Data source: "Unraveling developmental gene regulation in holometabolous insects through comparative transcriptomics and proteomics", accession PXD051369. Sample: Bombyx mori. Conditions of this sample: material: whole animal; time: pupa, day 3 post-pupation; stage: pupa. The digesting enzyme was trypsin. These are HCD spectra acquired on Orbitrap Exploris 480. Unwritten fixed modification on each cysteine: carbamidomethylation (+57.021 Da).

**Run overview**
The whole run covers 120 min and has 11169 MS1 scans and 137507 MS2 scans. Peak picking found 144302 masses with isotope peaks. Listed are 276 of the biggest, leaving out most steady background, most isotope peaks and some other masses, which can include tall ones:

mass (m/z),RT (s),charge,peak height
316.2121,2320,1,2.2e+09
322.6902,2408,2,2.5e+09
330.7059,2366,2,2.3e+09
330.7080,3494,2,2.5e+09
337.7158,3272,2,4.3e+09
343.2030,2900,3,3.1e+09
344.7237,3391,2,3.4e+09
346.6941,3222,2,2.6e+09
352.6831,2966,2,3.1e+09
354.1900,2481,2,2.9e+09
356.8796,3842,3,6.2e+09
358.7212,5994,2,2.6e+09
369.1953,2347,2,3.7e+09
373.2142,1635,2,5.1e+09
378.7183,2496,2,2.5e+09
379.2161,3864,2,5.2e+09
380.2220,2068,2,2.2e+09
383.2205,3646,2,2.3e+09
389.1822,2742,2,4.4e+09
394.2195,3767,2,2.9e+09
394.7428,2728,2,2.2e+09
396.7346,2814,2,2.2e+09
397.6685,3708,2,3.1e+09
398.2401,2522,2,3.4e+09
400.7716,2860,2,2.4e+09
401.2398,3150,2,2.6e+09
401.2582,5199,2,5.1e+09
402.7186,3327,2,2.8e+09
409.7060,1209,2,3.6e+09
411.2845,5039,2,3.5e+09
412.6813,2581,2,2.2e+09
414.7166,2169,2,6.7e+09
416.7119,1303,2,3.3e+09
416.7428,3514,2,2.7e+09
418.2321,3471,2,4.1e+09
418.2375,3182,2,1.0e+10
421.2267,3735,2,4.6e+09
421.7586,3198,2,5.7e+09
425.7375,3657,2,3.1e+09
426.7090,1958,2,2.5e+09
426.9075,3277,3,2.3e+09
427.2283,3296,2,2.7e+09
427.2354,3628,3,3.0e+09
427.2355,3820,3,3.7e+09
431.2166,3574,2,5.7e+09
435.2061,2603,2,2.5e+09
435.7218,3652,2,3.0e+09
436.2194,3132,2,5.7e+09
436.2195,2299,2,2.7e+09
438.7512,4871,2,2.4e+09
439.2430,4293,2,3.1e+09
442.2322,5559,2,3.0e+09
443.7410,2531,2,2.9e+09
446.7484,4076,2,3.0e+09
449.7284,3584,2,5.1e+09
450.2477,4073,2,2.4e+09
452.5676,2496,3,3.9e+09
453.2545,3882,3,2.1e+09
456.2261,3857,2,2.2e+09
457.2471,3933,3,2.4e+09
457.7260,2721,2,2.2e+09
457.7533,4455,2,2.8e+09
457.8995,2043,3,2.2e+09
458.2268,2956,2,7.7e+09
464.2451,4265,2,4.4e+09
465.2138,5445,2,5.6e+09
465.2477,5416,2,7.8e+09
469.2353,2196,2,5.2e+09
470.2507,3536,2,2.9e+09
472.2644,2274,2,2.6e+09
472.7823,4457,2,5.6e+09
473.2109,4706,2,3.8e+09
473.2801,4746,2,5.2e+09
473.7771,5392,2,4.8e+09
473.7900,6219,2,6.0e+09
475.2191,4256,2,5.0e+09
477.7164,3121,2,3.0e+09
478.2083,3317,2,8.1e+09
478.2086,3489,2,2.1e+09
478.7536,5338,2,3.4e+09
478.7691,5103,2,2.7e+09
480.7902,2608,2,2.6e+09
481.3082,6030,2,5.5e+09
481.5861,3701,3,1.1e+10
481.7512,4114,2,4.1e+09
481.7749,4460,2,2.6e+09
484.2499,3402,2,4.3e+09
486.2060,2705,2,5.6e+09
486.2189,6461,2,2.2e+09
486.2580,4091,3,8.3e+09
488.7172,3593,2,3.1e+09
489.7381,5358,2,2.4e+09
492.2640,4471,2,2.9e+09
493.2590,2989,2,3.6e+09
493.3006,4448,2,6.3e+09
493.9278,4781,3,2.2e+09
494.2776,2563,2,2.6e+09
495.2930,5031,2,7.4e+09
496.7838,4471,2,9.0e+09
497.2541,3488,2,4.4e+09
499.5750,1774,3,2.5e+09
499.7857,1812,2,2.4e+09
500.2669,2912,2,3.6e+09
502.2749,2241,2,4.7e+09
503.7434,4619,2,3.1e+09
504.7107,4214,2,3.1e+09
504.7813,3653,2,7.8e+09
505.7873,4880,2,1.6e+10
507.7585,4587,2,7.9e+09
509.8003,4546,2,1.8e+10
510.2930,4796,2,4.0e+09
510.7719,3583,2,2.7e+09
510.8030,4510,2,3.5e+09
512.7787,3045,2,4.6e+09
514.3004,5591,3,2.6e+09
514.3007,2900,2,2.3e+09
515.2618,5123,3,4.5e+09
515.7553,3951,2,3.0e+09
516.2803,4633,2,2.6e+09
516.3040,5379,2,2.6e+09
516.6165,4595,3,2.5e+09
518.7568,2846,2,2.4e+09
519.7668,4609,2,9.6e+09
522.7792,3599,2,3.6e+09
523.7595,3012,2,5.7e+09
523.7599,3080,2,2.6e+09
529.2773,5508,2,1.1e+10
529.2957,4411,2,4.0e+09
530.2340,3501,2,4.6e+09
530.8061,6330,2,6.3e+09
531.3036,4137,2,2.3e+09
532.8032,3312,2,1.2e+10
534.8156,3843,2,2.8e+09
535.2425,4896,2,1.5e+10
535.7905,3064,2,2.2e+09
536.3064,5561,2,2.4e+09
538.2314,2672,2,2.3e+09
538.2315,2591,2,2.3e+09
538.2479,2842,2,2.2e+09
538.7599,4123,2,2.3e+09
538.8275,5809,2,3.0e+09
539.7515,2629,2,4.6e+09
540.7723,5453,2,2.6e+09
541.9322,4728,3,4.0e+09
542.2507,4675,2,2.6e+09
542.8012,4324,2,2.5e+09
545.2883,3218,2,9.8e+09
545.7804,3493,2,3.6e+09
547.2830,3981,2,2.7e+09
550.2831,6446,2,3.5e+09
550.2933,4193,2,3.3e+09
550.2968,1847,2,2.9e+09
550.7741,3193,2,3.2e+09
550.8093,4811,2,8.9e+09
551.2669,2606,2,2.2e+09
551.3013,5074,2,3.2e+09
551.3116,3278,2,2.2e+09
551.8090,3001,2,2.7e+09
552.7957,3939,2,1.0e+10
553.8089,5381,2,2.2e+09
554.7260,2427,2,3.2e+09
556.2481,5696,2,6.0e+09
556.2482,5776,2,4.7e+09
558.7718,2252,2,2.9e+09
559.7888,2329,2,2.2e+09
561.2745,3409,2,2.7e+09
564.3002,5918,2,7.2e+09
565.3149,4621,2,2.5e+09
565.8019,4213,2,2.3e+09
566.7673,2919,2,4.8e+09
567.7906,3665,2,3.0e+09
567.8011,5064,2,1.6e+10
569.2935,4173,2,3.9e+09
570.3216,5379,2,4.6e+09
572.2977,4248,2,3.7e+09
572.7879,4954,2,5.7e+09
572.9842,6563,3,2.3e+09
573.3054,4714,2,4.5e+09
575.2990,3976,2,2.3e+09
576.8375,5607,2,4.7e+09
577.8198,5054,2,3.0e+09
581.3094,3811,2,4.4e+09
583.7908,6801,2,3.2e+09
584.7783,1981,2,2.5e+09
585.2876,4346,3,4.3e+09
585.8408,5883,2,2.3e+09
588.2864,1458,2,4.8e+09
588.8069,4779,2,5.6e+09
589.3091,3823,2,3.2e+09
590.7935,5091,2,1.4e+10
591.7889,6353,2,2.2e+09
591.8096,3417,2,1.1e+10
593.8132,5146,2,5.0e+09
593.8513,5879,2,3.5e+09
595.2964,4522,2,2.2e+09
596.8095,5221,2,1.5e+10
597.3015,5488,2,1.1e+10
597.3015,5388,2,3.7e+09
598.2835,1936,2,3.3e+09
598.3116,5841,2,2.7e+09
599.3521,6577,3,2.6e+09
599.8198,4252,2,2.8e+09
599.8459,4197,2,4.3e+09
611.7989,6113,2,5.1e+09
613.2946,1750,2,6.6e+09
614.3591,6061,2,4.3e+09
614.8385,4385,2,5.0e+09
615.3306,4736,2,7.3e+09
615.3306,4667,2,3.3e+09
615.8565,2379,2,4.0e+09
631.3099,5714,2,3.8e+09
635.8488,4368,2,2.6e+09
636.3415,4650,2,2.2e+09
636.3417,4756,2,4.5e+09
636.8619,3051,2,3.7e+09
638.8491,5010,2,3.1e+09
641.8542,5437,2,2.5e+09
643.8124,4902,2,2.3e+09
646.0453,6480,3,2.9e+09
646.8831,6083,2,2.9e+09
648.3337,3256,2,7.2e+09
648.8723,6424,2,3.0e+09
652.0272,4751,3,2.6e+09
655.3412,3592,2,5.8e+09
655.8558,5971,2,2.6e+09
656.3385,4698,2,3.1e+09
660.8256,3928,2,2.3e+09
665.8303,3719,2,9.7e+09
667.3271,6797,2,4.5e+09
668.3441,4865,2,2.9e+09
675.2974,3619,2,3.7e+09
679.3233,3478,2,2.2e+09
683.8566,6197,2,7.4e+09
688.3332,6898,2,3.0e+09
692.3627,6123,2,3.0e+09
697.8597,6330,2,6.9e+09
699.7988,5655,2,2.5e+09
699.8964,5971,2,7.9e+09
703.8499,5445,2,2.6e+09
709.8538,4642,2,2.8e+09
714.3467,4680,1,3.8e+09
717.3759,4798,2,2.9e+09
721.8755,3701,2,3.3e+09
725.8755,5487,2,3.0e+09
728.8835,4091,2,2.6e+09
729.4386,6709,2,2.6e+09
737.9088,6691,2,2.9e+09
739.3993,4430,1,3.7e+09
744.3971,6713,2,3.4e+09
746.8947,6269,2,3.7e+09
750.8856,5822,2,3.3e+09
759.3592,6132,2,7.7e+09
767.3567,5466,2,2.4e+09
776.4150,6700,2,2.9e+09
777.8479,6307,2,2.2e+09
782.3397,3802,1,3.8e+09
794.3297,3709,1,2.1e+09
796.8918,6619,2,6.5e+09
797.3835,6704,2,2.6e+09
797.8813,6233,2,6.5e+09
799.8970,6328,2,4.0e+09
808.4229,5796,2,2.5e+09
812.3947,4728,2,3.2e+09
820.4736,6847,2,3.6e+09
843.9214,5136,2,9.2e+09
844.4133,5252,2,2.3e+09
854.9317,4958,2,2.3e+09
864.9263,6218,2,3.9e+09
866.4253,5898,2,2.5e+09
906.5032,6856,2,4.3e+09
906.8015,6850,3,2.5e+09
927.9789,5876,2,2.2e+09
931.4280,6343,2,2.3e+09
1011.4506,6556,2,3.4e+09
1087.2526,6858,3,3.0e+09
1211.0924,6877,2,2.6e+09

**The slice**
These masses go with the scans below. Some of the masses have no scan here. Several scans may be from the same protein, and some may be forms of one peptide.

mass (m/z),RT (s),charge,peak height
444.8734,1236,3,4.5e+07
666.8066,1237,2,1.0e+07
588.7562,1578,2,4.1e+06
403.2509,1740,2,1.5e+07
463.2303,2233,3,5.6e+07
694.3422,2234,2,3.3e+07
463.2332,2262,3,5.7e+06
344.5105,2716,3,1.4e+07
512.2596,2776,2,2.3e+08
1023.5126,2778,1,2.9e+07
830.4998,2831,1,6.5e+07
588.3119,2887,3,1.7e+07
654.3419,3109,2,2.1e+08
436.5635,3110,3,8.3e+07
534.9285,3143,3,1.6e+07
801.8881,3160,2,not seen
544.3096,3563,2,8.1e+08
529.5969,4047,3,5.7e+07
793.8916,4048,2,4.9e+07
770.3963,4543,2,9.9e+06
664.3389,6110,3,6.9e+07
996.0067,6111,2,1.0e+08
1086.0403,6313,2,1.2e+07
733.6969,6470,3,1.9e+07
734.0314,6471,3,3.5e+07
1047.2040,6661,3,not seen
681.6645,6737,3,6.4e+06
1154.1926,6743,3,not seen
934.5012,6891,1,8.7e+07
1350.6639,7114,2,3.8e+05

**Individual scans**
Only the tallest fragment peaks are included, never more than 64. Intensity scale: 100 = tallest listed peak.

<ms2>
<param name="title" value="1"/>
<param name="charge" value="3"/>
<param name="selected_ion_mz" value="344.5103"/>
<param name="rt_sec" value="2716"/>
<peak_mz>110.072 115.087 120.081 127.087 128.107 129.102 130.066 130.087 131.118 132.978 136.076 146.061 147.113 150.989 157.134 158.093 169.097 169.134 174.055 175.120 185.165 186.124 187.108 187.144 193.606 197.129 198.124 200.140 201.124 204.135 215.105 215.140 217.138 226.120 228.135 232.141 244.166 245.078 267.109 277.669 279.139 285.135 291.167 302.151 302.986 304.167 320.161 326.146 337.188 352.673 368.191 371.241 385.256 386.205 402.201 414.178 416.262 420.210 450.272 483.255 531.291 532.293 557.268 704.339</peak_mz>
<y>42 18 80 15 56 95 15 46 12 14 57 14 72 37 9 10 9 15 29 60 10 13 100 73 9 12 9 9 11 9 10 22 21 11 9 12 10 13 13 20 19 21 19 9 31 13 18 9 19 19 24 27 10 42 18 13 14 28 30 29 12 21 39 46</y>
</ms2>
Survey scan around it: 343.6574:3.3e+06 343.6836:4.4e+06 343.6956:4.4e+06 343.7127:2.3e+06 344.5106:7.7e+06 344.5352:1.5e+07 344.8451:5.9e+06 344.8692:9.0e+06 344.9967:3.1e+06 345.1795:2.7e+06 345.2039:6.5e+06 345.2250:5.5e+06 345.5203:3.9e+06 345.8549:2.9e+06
Interpretation: none found

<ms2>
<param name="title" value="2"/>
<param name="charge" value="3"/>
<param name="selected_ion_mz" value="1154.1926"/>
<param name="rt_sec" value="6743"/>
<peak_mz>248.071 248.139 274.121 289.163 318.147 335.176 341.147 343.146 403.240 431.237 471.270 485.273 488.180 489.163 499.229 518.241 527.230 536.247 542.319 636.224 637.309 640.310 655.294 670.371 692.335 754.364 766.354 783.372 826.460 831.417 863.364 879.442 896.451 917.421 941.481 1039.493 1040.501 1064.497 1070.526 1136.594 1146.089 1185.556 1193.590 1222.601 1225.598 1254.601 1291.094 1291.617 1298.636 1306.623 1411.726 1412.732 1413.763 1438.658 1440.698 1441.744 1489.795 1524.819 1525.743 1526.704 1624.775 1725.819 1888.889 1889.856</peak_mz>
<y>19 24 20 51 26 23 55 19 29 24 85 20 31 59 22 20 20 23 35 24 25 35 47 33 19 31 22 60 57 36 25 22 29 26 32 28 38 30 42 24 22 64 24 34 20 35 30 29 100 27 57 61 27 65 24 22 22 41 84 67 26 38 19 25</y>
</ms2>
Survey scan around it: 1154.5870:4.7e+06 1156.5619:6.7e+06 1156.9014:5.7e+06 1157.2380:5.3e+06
Interpretation: QFDDFVEPGYINFYTVSPNYFYVHNDNR (90%)
Protein: Uncharacterized protein (A0A8R1WMI8)
Peak assignments: 248.139: a2 | 289.163: y2 | 318.147: PGY internal | 488.180: b4-18 | 489.163: b4-17 | 518.241: y4 | 636.224: b5-17 | 655.294: y5 | 754.364: y6 | 863.364: b7-18 | 917.421: y7 | 1064.497: y8 | 1438.658: y11 | 1526.704: y25-18^2 | 1624.775: y13 | 1725.819: y14 | 1888.889: y15

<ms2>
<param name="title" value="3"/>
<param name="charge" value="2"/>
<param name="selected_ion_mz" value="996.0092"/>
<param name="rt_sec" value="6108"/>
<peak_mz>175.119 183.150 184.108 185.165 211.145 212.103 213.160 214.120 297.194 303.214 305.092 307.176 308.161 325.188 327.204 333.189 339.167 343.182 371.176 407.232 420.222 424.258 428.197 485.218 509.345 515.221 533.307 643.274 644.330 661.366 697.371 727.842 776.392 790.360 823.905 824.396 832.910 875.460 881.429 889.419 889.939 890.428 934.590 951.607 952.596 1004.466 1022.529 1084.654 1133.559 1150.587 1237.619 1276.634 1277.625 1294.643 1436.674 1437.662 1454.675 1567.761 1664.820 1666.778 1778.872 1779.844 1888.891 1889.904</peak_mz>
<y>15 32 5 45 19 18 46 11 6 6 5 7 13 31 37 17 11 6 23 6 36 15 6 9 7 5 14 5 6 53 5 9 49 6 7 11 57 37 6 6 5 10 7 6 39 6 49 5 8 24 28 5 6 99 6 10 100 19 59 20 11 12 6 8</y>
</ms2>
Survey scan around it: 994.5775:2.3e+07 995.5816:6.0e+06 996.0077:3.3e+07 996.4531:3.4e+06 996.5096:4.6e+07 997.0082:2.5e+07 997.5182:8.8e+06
Interpretation: IVNPLCGSQFVDQLSGTR (99%)
Protein: Uncharacterized protein (A0A8R1WMI8)
Peak assignments: 175.119: y1 | 183.150: PL-28 internal | 184.108: NP-28 internal | 185.165: a2 | 211.145: PL internal | 212.103: NP internal | 213.160: b2 | 214.120: VN internal | 305.092: CGS internal | 325.188: NPL internal | 327.204: b3 | 333.189: y3 | 371.176: PLC internal | 407.232: b4-17 | 420.222: y4 | 424.258: b4 | 428.197: PLCG internal | 485.218: NPLC internal | 533.307: y5 | 661.366: y6 | 697.371: b6 | 727.842: y13^2 | 776.392: y7 | 823.905: y15-18^2 | 824.396: b8-17 | 832.910: y15^2 | 875.460: y8 | 889.939: y16^2 | 1022.529: y9 | 1133.559: y10-17 | 1150.587: y10 | 1237.619: y11 | 1276.634: y12-18 | 1277.625: y12-17 | 1294.643: y12 | 1436.674: y13-18 | 1454.675: y13 | 1567.761: y14 | 1664.820: y15

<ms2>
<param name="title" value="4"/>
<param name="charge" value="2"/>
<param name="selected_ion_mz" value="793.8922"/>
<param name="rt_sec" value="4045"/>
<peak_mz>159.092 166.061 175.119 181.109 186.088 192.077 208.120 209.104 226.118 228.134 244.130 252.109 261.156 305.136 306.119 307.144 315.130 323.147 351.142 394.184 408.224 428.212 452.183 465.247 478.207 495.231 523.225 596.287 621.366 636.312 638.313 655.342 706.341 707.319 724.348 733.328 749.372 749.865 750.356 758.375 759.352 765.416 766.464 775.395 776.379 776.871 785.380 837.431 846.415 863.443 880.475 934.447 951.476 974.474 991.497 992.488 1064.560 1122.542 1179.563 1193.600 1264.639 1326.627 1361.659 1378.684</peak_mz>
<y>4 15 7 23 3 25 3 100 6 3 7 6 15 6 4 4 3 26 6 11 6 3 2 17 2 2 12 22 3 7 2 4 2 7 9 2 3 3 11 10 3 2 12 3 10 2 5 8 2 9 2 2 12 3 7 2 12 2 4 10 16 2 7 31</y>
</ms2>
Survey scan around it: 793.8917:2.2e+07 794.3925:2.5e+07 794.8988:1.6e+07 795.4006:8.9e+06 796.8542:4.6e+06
Interpretation: AHNAELNLQMGFNK (99%)
Protein: Calponin-homology (CH) domain-containing protein (101738621, A0A8R2AJ40)
Peak assignments: 181.109: a2 | 186.088: NA internal | 209.104: b2 | 228.134: LN internal | 244.130: y2-17 | 252.109: HN internal | 261.156: y2 | 305.136: b3-18 | 306.119: b3-17 | 315.130: NAE internal | 323.147: b3 | 394.184: b4 | 408.224: y3 | 428.212: NAEL internal | 465.247: y4 | 495.231: a5 | 523.225: b5 | 596.287: y5 | 636.312: b6 | 707.319: y6-17 | 724.348: y6 | 733.328: b7-17 | 749.372: y13-18^2 | 749.865: y13-17^2 | 750.356: b7 | 758.375: y13^2 | 785.380: precursor-17^2 | 837.431: y7 | 846.415: b8-17 | 863.443: b8 | 934.447: y8-17 | 951.476: y8 | 974.474: b9-17 | 991.497: b9 | 1064.560: y9 | 1122.542: b10 | 1179.563: b11 | 1193.600: y10 | 1264.639: y11 | 1326.627: b12 | 1361.659: y12-17 | 1378.684: y12

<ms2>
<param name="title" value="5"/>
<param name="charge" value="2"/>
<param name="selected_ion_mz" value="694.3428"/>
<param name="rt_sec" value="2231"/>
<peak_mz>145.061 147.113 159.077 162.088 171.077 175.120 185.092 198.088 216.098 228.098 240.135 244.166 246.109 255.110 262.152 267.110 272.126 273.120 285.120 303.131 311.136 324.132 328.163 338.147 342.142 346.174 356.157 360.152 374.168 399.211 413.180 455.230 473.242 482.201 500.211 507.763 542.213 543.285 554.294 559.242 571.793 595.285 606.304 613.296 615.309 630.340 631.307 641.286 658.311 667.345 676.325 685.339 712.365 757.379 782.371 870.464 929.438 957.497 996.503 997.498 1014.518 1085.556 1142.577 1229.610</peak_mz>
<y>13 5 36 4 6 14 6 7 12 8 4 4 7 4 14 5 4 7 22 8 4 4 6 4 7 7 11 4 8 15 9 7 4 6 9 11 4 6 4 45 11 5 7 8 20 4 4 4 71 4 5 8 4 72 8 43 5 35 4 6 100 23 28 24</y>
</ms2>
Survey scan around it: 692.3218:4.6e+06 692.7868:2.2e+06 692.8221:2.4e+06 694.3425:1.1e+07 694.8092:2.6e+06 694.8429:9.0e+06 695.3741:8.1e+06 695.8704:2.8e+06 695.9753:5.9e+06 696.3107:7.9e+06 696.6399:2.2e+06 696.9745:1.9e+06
Interpretation: SASGAGSLVVCHSR (99%)
Protein: Uncharacterized protein (A0A8R1WMI8)
Peak assignments: 145.061: SG internal | 159.077: b2 | 175.120: y1 | 198.088: ASG-18 internal | 216.098: ASG internal | 228.098: b3-18 | 246.109: b3 | 262.152: y2 | 273.120: SGAG internal | 285.120: b4-18 | 303.131: b4 | 346.174: a5 | 356.157: b5-18 | 374.168: b5 | 399.211: y3 | 413.180: b6-18 | 500.211: b7-18 | 507.763: y9^2 | 542.213: y4-17 | 543.285: y10^2 | 559.242: y4 | 571.793: y11^2 | 606.304: y12-18^2 | 613.296: b8-18 | 615.309: y12^2 | 631.307: b8 | 641.286: y5-17 | 658.311: y5 | 685.339: precursor-18^2 | 712.365: b9-18 | 757.379: y6 | 870.464: y7 | 957.497: y8 | 996.503: y9-18 | 997.498: y9-17 | 1014.518: y9 | 1085.556: y10 | 1142.577: y11 | 1229.610: y12

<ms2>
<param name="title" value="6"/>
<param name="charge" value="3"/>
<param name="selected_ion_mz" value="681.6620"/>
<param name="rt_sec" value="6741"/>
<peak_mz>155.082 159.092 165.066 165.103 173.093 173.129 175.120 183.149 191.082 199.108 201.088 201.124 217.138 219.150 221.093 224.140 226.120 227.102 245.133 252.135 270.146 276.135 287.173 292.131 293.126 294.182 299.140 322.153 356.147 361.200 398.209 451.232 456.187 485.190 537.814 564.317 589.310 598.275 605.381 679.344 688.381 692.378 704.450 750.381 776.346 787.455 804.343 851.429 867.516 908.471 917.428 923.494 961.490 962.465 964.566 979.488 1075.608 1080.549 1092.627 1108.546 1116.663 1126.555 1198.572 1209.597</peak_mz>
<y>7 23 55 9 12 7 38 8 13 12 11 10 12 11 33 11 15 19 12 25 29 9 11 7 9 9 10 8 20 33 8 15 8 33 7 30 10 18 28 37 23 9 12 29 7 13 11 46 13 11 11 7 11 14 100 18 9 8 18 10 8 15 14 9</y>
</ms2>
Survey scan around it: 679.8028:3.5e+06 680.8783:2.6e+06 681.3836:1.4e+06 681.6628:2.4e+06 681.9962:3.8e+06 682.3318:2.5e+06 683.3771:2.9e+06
Interpretation: YGVPEEEIFQTADLFER (99%)
Protein: Calponin-homology (CH) domain-containing protein (101738621, A0A8R2AJ40)
Peak assignments: 175.120: y1 | 221.093: b2 | 226.120: y3^2 | 356.147: PEE internal | 451.232: y3 | 485.190: PEEE internal | 564.317: y4 | 598.275: PEEEI internal | 679.344: y5 | 750.381: y6 | 776.346: a7 | 804.343: b7 | 851.429: y7 | 917.428: b8 | 962.465: y8-17 | 979.488: y8 | 1108.546: y9-18 | 1126.555: y9

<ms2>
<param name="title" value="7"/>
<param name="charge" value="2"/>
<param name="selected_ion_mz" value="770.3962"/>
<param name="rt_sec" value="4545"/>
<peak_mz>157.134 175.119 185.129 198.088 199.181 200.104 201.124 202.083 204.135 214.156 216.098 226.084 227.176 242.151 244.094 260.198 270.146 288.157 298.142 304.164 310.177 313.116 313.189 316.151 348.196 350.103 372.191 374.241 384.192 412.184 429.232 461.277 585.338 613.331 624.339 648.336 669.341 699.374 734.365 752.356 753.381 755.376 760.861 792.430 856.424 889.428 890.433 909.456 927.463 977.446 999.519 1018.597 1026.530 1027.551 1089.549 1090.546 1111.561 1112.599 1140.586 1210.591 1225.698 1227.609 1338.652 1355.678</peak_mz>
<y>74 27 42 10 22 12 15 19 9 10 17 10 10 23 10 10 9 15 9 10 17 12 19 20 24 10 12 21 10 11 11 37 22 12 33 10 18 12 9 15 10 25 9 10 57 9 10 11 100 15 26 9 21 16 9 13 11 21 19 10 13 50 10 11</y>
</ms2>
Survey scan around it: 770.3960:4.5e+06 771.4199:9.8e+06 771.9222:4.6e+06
Interpretation: ALQSNVATMYSNLK (99%)
Protein: K Homology domain-containing protein (A0A8R2C8Q7)
Peak assignments: 157.134: a2 | 185.129: b2 | 198.088: QS-18 internal | 202.083: SN internal | 214.156: LQ-28 internal | 216.098: QS internal | 242.151: LQ internal | 260.198: y2 | 313.189: b3 | 372.191: SNVA internal | 374.241: y3 | 461.277: y4 | 585.338: a6 | 613.331: b6 | 624.339: y5 | 669.341: y12-18^2 | 755.376: y6 | 856.424: y7 | 909.456: y8-18 | 927.463: y8 | 1026.530: y9 | 1140.586: y10 | 1210.591: y11-17 | 1227.609: y11 | 1338.652: y12-17 | 1355.678: y12

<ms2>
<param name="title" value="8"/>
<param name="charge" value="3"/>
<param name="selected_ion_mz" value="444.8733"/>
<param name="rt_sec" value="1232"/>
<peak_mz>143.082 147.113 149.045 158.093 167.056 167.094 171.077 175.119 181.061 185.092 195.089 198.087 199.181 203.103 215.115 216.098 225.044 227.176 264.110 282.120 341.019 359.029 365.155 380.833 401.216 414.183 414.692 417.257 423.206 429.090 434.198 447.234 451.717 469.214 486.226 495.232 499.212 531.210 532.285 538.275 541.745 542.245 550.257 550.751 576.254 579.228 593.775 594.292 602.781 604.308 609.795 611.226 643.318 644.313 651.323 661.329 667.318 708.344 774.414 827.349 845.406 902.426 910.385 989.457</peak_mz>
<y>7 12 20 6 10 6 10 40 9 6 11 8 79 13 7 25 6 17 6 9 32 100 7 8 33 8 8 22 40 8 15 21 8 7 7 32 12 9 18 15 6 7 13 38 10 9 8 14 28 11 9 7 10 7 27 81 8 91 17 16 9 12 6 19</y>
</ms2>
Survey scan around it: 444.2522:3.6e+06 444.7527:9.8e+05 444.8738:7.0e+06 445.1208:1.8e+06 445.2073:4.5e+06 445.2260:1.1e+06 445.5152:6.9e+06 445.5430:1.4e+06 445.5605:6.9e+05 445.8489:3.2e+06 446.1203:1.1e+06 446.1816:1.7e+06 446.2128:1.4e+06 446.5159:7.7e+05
Interpretation: GASQSGHGGFGNTR (99%)
Protein: Calponin-homology (CH) domain-containing protein (101738621, A0A8R2AJ40)
Peak assignments: 158.093: y1-17 | 175.119: y1 | 198.087: b3-18 | 215.115: y4-18^2 | 216.098: b3 | 264.110: SGH-18 internal | 282.120: SGH internal | 414.692: y8-17^2 | 423.206: y8^2 | 447.234: y4 | 451.717: y9^2 | 486.226: y10-18^2 | 495.232: y10^2 | 550.257: y11-18^2 | 550.751: y11-17^2 | 593.775: y12-18^2 | 602.781: y12^2 | 651.323: y6 | 708.344: y7 | 845.406: y8 | 902.426: y9 | 989.457: y10
Apparently also in the isolation window: LCSM[Oxidation]CEHPER (3+, m/z 445.51): 401.216: y3 | 538.275: y4 | 667.318: y5 | 827.349: y6

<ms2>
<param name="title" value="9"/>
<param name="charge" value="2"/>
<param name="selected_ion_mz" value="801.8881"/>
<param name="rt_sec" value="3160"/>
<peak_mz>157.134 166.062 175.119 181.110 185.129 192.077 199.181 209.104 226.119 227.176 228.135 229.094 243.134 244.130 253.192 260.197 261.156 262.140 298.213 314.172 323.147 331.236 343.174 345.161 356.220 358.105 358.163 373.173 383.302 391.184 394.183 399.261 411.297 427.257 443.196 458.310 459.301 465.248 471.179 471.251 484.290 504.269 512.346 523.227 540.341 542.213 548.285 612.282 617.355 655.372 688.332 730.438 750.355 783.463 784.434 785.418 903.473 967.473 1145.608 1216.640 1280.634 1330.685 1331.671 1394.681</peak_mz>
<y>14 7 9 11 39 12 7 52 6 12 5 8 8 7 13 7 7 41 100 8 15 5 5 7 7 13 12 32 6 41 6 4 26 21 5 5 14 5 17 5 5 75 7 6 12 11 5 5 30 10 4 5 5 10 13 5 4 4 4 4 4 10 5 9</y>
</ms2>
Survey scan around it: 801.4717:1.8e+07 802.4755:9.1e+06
Compared with scan 4, the neutral mass is about 15.99 Da heavier. The peaks in common include scan 4's b2, b3, b4, b5, b7, y2 and y4. Moved by the same mass: that scan's y5 to 612.282, y8 to 967.473, y11 to 1280.634, y12 to 1394.681.
Interpretation: AHNAELNLQM[Oxidation]GFNK (99%)
Protein: Calponin-homology (CH) domain-containing protein (101738621, A0A8R2AJ40)
Peak assignments: 181.110: a2 | 209.104: b2 | 244.130: y2-17 | 261.156: y2 | 323.147: b3 | 394.183: b4 | 465.248: y4 | 523.227: b5 | 548.285: y5-64 | 612.282: y5 | 750.355: b7 | 903.473: y8-64 | 967.473: y8 | 1216.640: y11-64 | 1280.634: y11 | 1330.685: y12-64 | 1394.681: y12

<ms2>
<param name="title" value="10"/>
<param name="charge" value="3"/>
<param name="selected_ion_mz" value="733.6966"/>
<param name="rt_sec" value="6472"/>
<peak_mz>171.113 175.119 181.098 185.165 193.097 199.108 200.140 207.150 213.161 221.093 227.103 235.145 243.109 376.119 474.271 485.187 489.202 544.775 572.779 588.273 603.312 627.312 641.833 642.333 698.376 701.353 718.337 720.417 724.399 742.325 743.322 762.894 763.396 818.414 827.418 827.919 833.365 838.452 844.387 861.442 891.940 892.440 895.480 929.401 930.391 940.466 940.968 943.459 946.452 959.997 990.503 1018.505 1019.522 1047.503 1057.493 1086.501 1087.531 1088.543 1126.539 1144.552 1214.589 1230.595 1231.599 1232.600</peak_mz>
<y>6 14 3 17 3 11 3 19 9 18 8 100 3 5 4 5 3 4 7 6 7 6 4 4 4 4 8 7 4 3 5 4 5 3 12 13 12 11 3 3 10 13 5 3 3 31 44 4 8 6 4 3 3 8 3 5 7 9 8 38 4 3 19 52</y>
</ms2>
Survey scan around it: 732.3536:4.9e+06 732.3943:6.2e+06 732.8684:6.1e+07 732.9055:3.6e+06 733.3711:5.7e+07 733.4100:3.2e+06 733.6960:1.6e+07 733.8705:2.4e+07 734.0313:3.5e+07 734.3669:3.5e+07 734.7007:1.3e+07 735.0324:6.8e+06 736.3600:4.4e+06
Against scan 6, this peptide measures about 156.10 Da heavier. Recurring here: scan 6's b2 and y1. Moved by the same mass: scan 6's y4 to 720.417 (y5 here).
Interpretation: YGVPEEEIFQTADLFERR (99%)
Protein: Calponin-homology (CH) domain-containing protein (101738621, A0A8R2AJ40)
Peak assignments: 175.119: y1 | 193.097: a2 | 221.093: b2 | 627.312: y15^3 | 641.833: y10^2 | 642.333: y10^2 isotope | 698.376: y11^2 | 720.417: y5 | 762.894: y12^2 | 763.396: y12^2 isotope | 818.414: y6-17 | 827.418: y13^2 | 827.919: y13^2 isotope | 891.940: y14^2 | 892.440: y14^2 isotope | 940.466: y15^2 | 940.968: y15^2 isotope | 990.503: y8-17 | 1018.505: y17^2

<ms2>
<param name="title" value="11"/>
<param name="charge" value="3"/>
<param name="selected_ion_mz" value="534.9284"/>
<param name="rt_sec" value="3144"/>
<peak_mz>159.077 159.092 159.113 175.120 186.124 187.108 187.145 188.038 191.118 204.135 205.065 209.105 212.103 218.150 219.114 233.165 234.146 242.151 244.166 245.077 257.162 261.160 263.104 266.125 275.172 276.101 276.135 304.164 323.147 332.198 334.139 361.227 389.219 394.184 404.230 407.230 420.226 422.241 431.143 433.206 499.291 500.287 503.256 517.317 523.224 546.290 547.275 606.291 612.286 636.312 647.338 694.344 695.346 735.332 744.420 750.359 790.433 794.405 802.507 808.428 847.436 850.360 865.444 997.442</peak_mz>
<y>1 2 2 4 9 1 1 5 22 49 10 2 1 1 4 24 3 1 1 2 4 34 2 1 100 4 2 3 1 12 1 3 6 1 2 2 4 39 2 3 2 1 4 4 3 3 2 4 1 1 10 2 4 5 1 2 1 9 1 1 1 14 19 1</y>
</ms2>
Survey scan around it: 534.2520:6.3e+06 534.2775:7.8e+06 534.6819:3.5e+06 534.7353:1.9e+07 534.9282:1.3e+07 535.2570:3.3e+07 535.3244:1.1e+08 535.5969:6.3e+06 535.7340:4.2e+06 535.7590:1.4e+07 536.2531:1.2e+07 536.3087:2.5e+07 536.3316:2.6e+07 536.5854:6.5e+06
Same neutral mass as scan 9, at another charge and at about the same time. Shared peaks include scan 9's b2, b3, b4, b5, b7, y2 and y5.
Interpretation: AHNAELNLQM[Oxidation]GFNK (90%)
Protein: Calponin-homology (CH) domain-containing protein (101738621, A0A8R2AJ40)
Peak assignments: 209.105: b2 | 261.160: y2 | 323.147: b3 | 394.184: b4 | 523.224: b5 | 612.286: y5 | 636.312: b6 | 750.359: b7
Apparently also in the isolation window: GM[Oxidation]AFTIEER (2+, m/z 535.25): 175.120: y1 | 205.065: b2 | 276.101: b3 | 304.164: y2 | 433.206: y3 | 546.290: y4 | 647.338: y5 | 794.405: y6 | 865.444: y7

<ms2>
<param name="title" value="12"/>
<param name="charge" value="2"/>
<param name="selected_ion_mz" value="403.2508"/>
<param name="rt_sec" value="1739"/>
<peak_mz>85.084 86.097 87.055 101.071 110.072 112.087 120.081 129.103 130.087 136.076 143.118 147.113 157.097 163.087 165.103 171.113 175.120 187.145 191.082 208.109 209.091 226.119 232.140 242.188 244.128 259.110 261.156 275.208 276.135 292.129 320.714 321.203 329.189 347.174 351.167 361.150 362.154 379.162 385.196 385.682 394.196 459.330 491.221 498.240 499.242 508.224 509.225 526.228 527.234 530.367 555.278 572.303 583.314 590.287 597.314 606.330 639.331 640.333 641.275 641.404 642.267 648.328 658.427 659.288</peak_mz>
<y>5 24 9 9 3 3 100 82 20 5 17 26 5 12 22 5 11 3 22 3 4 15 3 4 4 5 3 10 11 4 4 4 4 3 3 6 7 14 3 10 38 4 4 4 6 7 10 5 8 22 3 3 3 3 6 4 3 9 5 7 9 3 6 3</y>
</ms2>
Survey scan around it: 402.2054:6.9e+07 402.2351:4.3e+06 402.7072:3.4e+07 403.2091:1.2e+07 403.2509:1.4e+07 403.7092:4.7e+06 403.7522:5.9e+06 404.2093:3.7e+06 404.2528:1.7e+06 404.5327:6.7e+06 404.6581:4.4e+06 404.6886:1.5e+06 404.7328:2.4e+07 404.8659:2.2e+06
Interpretation: FQAAIKK (99%)
Protein: Calponin-homology (CH) domain-containing protein (101738621, A0A8R2AJ40)
Peak assignments: 86.097: immonium L/I | 101.071: immonium Q | 120.081: immonium F | 129.103: y1-18 | 130.087: y1-17 | 147.113: y1 | 259.110: b2-17 | 275.208: y2 | 276.135: b2 | 321.203: y6-17^2 | 347.174: b3 | 459.330: y4 | 530.367: y5 | 641.404: y6-17 | 658.427: y6

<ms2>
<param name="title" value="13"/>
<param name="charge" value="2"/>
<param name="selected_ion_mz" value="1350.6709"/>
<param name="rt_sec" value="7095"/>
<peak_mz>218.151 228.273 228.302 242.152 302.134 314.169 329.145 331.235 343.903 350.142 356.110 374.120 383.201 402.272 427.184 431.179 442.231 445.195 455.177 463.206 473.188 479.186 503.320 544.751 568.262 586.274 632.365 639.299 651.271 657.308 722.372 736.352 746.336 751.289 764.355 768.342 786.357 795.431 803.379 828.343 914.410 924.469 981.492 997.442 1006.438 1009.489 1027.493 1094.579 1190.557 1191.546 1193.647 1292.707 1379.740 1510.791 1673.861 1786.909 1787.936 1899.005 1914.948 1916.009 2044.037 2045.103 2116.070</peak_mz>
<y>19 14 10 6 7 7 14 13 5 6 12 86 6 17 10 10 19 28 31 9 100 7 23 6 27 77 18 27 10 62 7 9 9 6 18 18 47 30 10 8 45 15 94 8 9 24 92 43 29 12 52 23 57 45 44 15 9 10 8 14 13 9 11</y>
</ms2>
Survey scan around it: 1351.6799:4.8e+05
Interpretation: unassigned

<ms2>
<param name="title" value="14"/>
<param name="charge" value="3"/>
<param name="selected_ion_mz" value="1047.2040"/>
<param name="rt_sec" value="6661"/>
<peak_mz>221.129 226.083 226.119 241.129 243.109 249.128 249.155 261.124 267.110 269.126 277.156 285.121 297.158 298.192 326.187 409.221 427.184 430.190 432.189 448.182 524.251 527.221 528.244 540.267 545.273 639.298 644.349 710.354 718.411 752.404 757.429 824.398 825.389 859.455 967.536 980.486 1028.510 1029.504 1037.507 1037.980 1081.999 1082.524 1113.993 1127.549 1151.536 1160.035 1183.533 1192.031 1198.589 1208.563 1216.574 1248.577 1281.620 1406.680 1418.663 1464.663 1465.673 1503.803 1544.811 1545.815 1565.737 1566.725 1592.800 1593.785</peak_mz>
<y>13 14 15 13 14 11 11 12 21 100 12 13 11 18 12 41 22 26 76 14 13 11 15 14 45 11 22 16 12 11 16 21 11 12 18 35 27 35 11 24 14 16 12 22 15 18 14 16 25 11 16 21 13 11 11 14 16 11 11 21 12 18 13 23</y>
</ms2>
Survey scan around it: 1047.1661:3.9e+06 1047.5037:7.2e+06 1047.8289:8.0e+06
Interpretation: no peptide assigned

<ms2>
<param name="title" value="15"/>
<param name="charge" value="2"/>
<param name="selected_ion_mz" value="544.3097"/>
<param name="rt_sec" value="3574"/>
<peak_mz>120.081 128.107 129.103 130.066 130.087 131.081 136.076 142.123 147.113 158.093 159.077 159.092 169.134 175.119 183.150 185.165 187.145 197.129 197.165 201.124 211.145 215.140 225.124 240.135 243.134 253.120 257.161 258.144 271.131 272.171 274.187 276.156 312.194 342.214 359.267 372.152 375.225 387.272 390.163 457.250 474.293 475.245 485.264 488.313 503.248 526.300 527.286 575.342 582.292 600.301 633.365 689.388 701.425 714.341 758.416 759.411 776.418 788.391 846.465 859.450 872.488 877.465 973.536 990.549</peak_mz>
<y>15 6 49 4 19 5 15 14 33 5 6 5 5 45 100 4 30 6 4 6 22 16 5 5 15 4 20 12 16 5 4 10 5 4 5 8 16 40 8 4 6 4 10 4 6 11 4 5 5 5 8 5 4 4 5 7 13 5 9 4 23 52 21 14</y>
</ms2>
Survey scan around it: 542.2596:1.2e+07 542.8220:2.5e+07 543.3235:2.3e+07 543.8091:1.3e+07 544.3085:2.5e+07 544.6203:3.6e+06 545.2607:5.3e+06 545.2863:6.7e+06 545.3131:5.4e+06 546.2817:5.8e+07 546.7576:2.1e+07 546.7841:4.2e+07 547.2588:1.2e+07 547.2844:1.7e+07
Interpretation: ITGNNLDLVK isolated at M+1 (90%)
Protein: K Homology domain-containing protein (A0A8R2C8Q7)
Peak assignments: 129.103: y1-18 | 130.087: y1-17 | 147.113: y1 | 187.145: a2 | 197.129: b2-18 | 215.140: b2 | 342.214: y6-18^2 | 359.267: y3 | 474.293: y4 | 701.425: y6 | 872.488: y8 | 973.536: y9

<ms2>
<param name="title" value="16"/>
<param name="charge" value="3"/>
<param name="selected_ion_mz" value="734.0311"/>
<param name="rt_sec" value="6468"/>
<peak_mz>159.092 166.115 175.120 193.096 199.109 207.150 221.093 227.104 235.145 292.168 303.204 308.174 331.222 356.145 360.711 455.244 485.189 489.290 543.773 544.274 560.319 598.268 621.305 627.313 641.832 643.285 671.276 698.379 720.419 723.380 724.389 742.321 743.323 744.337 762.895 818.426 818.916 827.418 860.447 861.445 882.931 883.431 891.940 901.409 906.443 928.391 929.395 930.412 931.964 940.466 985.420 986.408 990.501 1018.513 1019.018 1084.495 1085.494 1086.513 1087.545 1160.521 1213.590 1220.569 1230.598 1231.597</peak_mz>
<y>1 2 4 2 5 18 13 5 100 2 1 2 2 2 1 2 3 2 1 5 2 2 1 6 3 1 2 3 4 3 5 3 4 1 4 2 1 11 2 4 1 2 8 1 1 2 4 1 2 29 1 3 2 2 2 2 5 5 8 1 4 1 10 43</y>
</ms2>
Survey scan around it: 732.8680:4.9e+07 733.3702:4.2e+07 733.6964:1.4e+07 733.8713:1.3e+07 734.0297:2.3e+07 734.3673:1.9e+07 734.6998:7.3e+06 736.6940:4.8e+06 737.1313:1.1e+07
Interpretation: YGVPEEEIFQTADLFERR isolated at M+1 (99%)
Protein: Calponin-homology (CH) domain-containing protein (101738621, A0A8R2AJ40)
Peak assignments: 166.115: y2^2 | 175.120: y1 | 193.096: a2 | 221.093: b2 | 292.168: a3 | 331.222: y2 | 356.145: PEE internal | 360.711: y5^2 | 485.189: PEEE internal | 627.313: y15^3 | 641.832: y10^2 | 698.379: y11^2 | 720.419: y5 | 762.895: y12^2 | 818.426: y6-17 | 827.418: y13^2 | 882.931: y14-18^2 | 883.431: y14-17^2 | 891.940: y14^2 | 940.466: y15^2 | 990.501: y8-17 | 1018.513: y17^2 | 1019.018: y17^2 isotope

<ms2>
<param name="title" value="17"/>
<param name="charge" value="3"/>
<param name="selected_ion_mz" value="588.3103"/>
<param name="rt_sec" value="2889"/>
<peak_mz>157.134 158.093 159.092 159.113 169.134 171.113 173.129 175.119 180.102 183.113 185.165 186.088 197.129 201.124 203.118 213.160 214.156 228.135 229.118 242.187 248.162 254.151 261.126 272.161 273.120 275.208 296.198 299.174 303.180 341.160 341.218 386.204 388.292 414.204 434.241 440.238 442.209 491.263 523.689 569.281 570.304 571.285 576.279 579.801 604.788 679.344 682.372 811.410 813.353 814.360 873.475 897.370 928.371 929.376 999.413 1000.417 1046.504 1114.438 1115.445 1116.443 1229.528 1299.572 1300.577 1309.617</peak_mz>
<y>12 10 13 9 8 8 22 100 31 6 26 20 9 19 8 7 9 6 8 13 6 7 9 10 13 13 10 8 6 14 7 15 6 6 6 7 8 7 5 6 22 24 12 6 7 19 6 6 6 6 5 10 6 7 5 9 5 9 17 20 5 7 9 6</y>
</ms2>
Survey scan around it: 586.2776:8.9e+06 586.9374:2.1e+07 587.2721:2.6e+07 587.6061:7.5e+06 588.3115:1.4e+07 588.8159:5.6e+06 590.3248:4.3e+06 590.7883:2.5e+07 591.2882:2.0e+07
Interpretation: LVQITGPNEENVNHAK (90%)
Protein: K Homology domain-containing protein (A0A8R2C8Q7)
Peak assignments: 185.165: a2 | 201.124: y2-17 | 213.160: b2 | 341.218: b3 | 576.279: y10^2 | 604.788: y11^2 | 682.372: y6 | 811.410: y7 | 1309.617: y12
Apparently also in the isolation window: IM[Oxidation]TVAIDADEDEHQR (3+, m/z 586.94): 175.119: y1 | 261.126: b2 | 303.180: y2 | 440.238: y3 | 569.281: y4 | 813.353: y6 | 999.413: y8 | 1114.438: y9

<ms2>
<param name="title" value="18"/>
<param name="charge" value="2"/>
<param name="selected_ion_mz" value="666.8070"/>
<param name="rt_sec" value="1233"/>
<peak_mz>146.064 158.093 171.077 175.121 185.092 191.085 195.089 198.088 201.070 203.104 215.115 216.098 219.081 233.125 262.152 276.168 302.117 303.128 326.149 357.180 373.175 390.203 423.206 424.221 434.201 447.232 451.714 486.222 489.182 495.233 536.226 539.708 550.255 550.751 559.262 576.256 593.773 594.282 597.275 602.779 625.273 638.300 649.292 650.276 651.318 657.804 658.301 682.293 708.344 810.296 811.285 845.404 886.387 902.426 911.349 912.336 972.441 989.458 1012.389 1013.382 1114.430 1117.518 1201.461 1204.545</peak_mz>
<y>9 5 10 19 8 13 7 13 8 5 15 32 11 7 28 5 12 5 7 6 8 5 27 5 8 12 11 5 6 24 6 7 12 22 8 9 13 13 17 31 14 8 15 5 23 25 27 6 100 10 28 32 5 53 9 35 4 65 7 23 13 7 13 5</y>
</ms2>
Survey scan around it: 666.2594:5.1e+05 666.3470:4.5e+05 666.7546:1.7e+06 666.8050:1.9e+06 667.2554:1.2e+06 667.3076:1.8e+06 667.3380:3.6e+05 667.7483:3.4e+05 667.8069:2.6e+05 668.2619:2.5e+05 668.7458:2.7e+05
Same neutral mass as scan 8, at another charge and at about the same time. The peaks in common include that scan's y7, y8, y8^2, y9, y9^2, y10, y10^2 and y12^2.
Interpretation: GASQSGHGGFGNTR (99%)
Protein: Calponin-homology (CH) domain-containing protein (101738621, A0A8R2AJ40)
Peak assignments: 158.093: y1-17 | 175.121: y1 | 195.089: GH internal | 198.088: b3-18 | 216.098: b3 | 276.168: y2 | 303.128: SQS internal | 326.149: b4-18 | 423.206: y8^2 | 447.232: y4 | 451.714: y9^2 | 495.233: y10^2 | 550.255: y11-18^2 | 550.751: y11-17^2 | 559.262: y11^2 | 593.773: y12-18^2 | 597.275: a7 | 602.779: y12^2 | 625.273: b7 | 638.300: y13^2 | 651.318: y6 | 657.804: precursor-18^2 | 658.301: precursor-17^2 | 682.293: b8 | 708.344: y7 | 845.404: y8 | 886.387: b10 | 902.426: y9 | 972.441: y10-17 | 989.458: y10 | 1117.518: y11 | 1204.545: y12

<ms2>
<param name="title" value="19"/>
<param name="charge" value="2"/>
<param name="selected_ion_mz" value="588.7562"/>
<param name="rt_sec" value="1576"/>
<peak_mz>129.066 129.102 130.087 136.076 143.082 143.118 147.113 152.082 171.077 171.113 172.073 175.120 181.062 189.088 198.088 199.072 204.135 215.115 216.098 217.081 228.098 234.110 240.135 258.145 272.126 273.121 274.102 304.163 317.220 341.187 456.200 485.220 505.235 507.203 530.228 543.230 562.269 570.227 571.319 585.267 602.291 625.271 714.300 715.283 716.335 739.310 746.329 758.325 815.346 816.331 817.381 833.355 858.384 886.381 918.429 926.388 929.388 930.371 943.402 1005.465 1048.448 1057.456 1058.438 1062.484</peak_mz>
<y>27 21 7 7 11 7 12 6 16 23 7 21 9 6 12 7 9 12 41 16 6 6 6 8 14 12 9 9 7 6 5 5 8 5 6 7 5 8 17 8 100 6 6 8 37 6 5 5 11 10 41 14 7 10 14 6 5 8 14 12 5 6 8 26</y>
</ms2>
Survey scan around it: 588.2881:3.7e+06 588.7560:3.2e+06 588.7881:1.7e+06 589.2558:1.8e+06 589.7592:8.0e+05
Against scan 8, the neutral mass is about 156.10 Da lighter. Recurring here: scan 8's b3. Moved by the same mass: that scan's y9 to 746.329 (y8 here), y10 to 833.355 (y9 here).
Interpretation: GASQSGHGGFGNT (99%)
Protein: Calponin-homology (CH) domain-containing protein (101738621, A0A8R2AJ40)
Peak assignments: 129.066: b2 | 198.088: b3-18 | 216.098: b3 | 217.081: y2-17 | 234.110: y2 | 273.121: y3-18 | 274.102: y3-17 | 625.271: b7 | 739.310: b9 | 746.329: y8 | 815.346: y9-18 | 816.331: y9-17 | 833.355: y9 | 858.384: a10 | 886.381: b10 | 943.402: b11 | 1048.448: y11 | 1057.456: b12

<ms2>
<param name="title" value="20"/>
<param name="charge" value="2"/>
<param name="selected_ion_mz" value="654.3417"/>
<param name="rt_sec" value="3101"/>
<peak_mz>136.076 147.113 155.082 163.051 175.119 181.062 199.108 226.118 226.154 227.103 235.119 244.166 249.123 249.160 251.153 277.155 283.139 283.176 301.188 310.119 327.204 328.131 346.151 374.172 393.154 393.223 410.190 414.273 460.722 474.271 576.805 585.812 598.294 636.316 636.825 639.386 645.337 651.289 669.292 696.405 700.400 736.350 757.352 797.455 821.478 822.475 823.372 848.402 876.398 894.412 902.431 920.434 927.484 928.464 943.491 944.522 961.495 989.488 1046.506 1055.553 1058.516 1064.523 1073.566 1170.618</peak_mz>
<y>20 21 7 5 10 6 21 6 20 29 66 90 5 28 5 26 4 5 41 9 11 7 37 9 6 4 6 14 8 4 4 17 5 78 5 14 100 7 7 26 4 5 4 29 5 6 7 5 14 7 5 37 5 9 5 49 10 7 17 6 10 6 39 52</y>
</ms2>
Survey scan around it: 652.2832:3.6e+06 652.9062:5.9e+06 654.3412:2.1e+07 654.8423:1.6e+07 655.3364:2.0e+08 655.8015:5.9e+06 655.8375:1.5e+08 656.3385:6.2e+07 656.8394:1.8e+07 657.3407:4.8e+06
Interpretation: HPEFTGPQLGPK (99%)
Protein: Calponin-homology (CH) domain-containing protein (101738621, A0A8R2AJ40)
Peak assignments: 147.113: y1 | 155.082: GP internal | 199.108: PE-28 internal | 226.118: PQ internal | 226.154: y2-18 | 227.103: PE internal | 235.119: b2 | 244.166: y2 | 249.123: FT internal | 283.139: GPQ internal | 283.176: y3-18 | 301.188: y3 | 346.151: b3-18 | 374.172: PEF internal | 414.273: y4 | 576.805: y11-18^2 | 585.812: y11^2 | 639.386: y6 | 645.337: precursor-18^2 | 651.289: b6-18 | 696.405: y7 | 797.455: y8 | 876.398: b8-18 | 894.412: b8 | 944.522: y9 | 989.488: b9-18 | 1046.506: b10-18 | 1055.553: y10-18 | 1064.523: b10 | 1073.566: y10 | 1170.618: y11

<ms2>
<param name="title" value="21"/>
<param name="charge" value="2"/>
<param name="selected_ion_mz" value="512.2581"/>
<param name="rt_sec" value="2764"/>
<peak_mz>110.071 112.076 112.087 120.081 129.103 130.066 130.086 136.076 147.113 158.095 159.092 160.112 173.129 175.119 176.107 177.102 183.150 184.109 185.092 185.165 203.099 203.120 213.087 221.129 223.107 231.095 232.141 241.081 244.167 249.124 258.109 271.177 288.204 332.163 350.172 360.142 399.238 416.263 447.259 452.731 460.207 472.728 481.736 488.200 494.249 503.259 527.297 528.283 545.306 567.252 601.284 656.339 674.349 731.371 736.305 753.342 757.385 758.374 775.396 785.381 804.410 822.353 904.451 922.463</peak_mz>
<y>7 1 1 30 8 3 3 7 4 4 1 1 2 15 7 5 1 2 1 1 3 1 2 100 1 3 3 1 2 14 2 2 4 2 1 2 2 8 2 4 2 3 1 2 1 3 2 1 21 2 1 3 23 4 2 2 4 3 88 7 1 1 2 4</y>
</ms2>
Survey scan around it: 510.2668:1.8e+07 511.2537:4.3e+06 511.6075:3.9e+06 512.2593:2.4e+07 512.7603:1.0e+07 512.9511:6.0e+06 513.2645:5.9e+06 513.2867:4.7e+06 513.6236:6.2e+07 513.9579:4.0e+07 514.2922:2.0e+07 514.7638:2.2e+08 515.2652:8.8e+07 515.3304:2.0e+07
Interpretation: TFTEEQLR (99%)
Protein: Calponin-homology (CH) domain-containing protein (101738621, A0A8R2AJ40)
Peak assignments: 112.087: immonium R-17 | 120.081: immonium F | 158.095: y1-17 | 175.119: y1 | 221.129: a2 | 249.124: b2 | 258.109: EQ internal | 271.177: y2-17 | 288.204: y2 | 332.163: b3-18 | 350.172: b3 | 360.142: TEE internal | 399.238: y3-17 | 416.263: y3 | 452.731: y7-18^2 | 488.200: TEEQ internal | 503.259: precursor-18^2 | 527.297: y4-18 | 528.283: y4-17 | 545.306: y4 | 656.339: y5-18 | 674.349: y5 | 757.385: y6-18 | 758.374: y6-17 | 775.396: y6 | 904.451: y7-18 | 922.463: y7

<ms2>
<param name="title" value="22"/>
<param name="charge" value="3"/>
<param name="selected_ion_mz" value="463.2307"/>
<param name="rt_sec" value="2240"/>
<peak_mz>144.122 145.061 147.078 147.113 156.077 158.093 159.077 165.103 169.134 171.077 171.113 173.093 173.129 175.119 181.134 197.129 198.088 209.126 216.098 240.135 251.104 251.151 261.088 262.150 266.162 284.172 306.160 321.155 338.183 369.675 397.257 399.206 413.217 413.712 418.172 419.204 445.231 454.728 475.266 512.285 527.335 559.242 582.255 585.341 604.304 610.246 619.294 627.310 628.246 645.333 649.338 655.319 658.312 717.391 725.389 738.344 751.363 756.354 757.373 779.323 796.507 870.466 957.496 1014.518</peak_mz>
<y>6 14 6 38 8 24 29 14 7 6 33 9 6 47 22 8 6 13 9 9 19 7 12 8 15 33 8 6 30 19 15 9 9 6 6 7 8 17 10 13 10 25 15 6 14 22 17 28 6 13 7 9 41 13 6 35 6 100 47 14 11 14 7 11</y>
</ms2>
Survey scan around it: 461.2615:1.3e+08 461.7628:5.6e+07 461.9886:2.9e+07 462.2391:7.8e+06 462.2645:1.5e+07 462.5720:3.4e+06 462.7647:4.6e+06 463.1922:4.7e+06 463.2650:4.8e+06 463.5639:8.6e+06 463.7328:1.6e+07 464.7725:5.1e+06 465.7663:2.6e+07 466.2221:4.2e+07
The same neutral mass as scan 5, at another charge and at about the same time. Recurring here: that scan's y1, y2, y4, y5, y6, y7, y8 and y9.
Interpretation: SASGAGSLVVCHSR (99%)
Protein: Uncharacterized protein (A0A8R1WMI8)
Peak assignments: 158.093: y1-17 | 159.077: b2 | 175.119: y1 | 198.088: ASG-18 internal | 216.098: ASG internal | 262.150: y2 | 559.242: y4 | 658.312: y5 | 757.373: y6 | 870.466: y7 | 957.496: y8 | 1014.518: y9

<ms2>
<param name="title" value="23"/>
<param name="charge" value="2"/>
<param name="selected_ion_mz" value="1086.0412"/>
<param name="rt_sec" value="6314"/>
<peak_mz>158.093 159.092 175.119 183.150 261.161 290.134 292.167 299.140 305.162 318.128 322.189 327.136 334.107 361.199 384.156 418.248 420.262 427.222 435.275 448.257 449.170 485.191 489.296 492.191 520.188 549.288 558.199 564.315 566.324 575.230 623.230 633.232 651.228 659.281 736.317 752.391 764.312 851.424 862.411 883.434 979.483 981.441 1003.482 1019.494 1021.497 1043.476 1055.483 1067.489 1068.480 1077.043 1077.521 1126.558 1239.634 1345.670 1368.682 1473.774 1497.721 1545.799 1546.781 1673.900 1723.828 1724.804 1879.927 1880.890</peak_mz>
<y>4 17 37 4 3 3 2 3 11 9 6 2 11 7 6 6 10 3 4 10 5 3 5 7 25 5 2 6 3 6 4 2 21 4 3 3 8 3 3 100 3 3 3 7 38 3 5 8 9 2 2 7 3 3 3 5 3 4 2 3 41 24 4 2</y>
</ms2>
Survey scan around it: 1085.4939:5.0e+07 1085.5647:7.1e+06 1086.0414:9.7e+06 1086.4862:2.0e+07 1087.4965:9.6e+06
Against scan 6, this peptide measures about 128.10 Da heavier. Shared peaks include scan 6's y1, y4, y7, y8 and y9.
Interpretation: KYGVPEEEIFQTADLFER (98%)
Protein: Calponin-homology (CH) domain-containing protein (101738621, A0A8R2AJ40)
Peak assignments: 158.093: y1-17 | 175.119: y1 | 292.167: b2 | 420.262: a4 | 448.257: b4 | 485.191: PEEE internal | 564.315: y4 | 851.424: y7 | 862.411: y14^2 | 979.483: y8 | 1077.043: precursor-18^2 | 1077.521: precursor-17^2 | 1126.558: y9 | 1239.634: y10 | 1368.682: y11 | 1497.721: y12 | 1723.828: y14 | 1879.927: y16
Apparently also in the isolation window: YYGITVTDDNLVVIDWRK (2+, m/z 1085.56): 327.136: b2 | 384.156: b3 | 489.296: y3 | 1473.774: y12 | 1673.900: y14

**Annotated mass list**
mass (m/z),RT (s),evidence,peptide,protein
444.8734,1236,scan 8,GASQSGHGGFGNTR,Calponin-homology (CH) domain-containing protein (A0A8R2AJ40)
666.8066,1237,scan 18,GASQSGHGGFGNTR,Calponin-homology (CH) domain-containing protein (A0A8R2AJ40)
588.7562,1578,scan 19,GASQSGHGGFGNT,Calponin-homology (CH) domain-containing protein (A0A8R2AJ40)
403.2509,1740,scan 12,FQAAIKK,Calponin-homology (CH) domain-containing protein (A0A8R2AJ40)
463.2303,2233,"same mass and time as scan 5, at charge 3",SASGAGSLVVCHSR,Uncharacterized protein (A0A8R1WMI8)
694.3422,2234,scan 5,SASGAGSLVVCHSR,Uncharacterized protein (A0A8R1WMI8)
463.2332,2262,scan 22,SASGAGSLVVCHSR,Uncharacterized protein (A0A8R1WMI8)
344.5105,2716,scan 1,unknown,-
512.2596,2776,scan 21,TFTEEQLR,Calponin-homology (CH) domain-containing protein (A0A8R2AJ40)
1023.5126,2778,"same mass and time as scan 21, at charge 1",TFTEEQLR,Calponin-homology (CH) domain-containing protein (A0A8R2AJ40)
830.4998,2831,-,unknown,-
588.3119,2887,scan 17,LVQITGPNEENVNHAK,K Homology domain-containing protein (A0A8R2C8Q7)
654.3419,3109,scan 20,HPEFTGPQLGPK,Calponin-homology (CH) domain-containing protein (A0A8R2AJ40)
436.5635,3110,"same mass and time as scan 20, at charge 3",HPEFTGPQLGPK,Calponin-homology (CH) domain-containing protein (A0A8R2AJ40)
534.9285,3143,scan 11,AHNAELNLQM[Oxidation]GFNK,Calponin-homology (CH) domain-containing protein (A0A8R2AJ40)
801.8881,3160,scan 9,AHNAELNLQM[Oxidation]GFNK,Calponin-homology (CH) domain-containing protein (A0A8R2AJ40)
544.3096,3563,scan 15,ITGNNLDLVK isolated at M+1,K Homology domain-containing protein (A0A8R2C8Q7)
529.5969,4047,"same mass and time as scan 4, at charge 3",AHNAELNLQMGFNK,Calponin-homology (CH) domain-containing protein (A0A8R2AJ40)
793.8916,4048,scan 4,AHNAELNLQMGFNK,Calponin-homology (CH) domain-containing protein (A0A8R2AJ40)
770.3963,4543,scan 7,ALQSNVATMYSNLK,K Homology domain-containing protein (A0A8R2C8Q7)
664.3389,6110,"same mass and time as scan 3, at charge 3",IVNPLCGSQFVDQLSGTR,Uncharacterized protein (A0A8R1WMI8)
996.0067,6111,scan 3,IVNPLCGSQFVDQLSGTR,Uncharacterized protein (A0A8R1WMI8)
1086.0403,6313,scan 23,KYGVPEEEIFQTADLFER,Calponin-homology (CH) domain-containing protein (A0A8R2AJ40)
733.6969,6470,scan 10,YGVPEEEIFQTADLFERR,Calponin-homology (CH) domain-containing protein (A0A8R2AJ40)
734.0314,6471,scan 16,YGVPEEEIFQTADLFERR isolated at M+1,Calponin-homology (CH) domain-containing protein (A0A8R2AJ40)
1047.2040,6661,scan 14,unknown,-
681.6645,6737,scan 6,YGVPEEEIFQTADLFER,Calponin-homology (CH) domain-containing protein (A0A8R2AJ40)
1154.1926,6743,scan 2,QFDDFVEPGYINFYTVSPNYFYVHNDNR,Uncharacterized protein (A0A8R1WMI8)
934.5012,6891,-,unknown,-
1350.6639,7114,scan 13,unknown,-

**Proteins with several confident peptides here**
- Scans 2, 3, 5 and 22: 3 peptides of Uncharacterized protein (A0A8R1WMI8). These scans cover residues 652-697 and 704-717 of its 831 residues.
- Scans 4, 6, 8, 9, 10, 11, 12, 16, 18, 19, 20, 21 and 23: 9 peptides of Calponin-homology (CH) domain-containing protein (101738621, A0A8R2AJ40). These scans cover residues 70-94, 113-124 and 132-167 of its 169 residues.
- Scans 7, 15 and 17: 3 peptides of K Homology domain-containing protein (A0A8R2C8Q7). These scans cover residues 67-80, 247-262 and 342-351 of its 513 residues.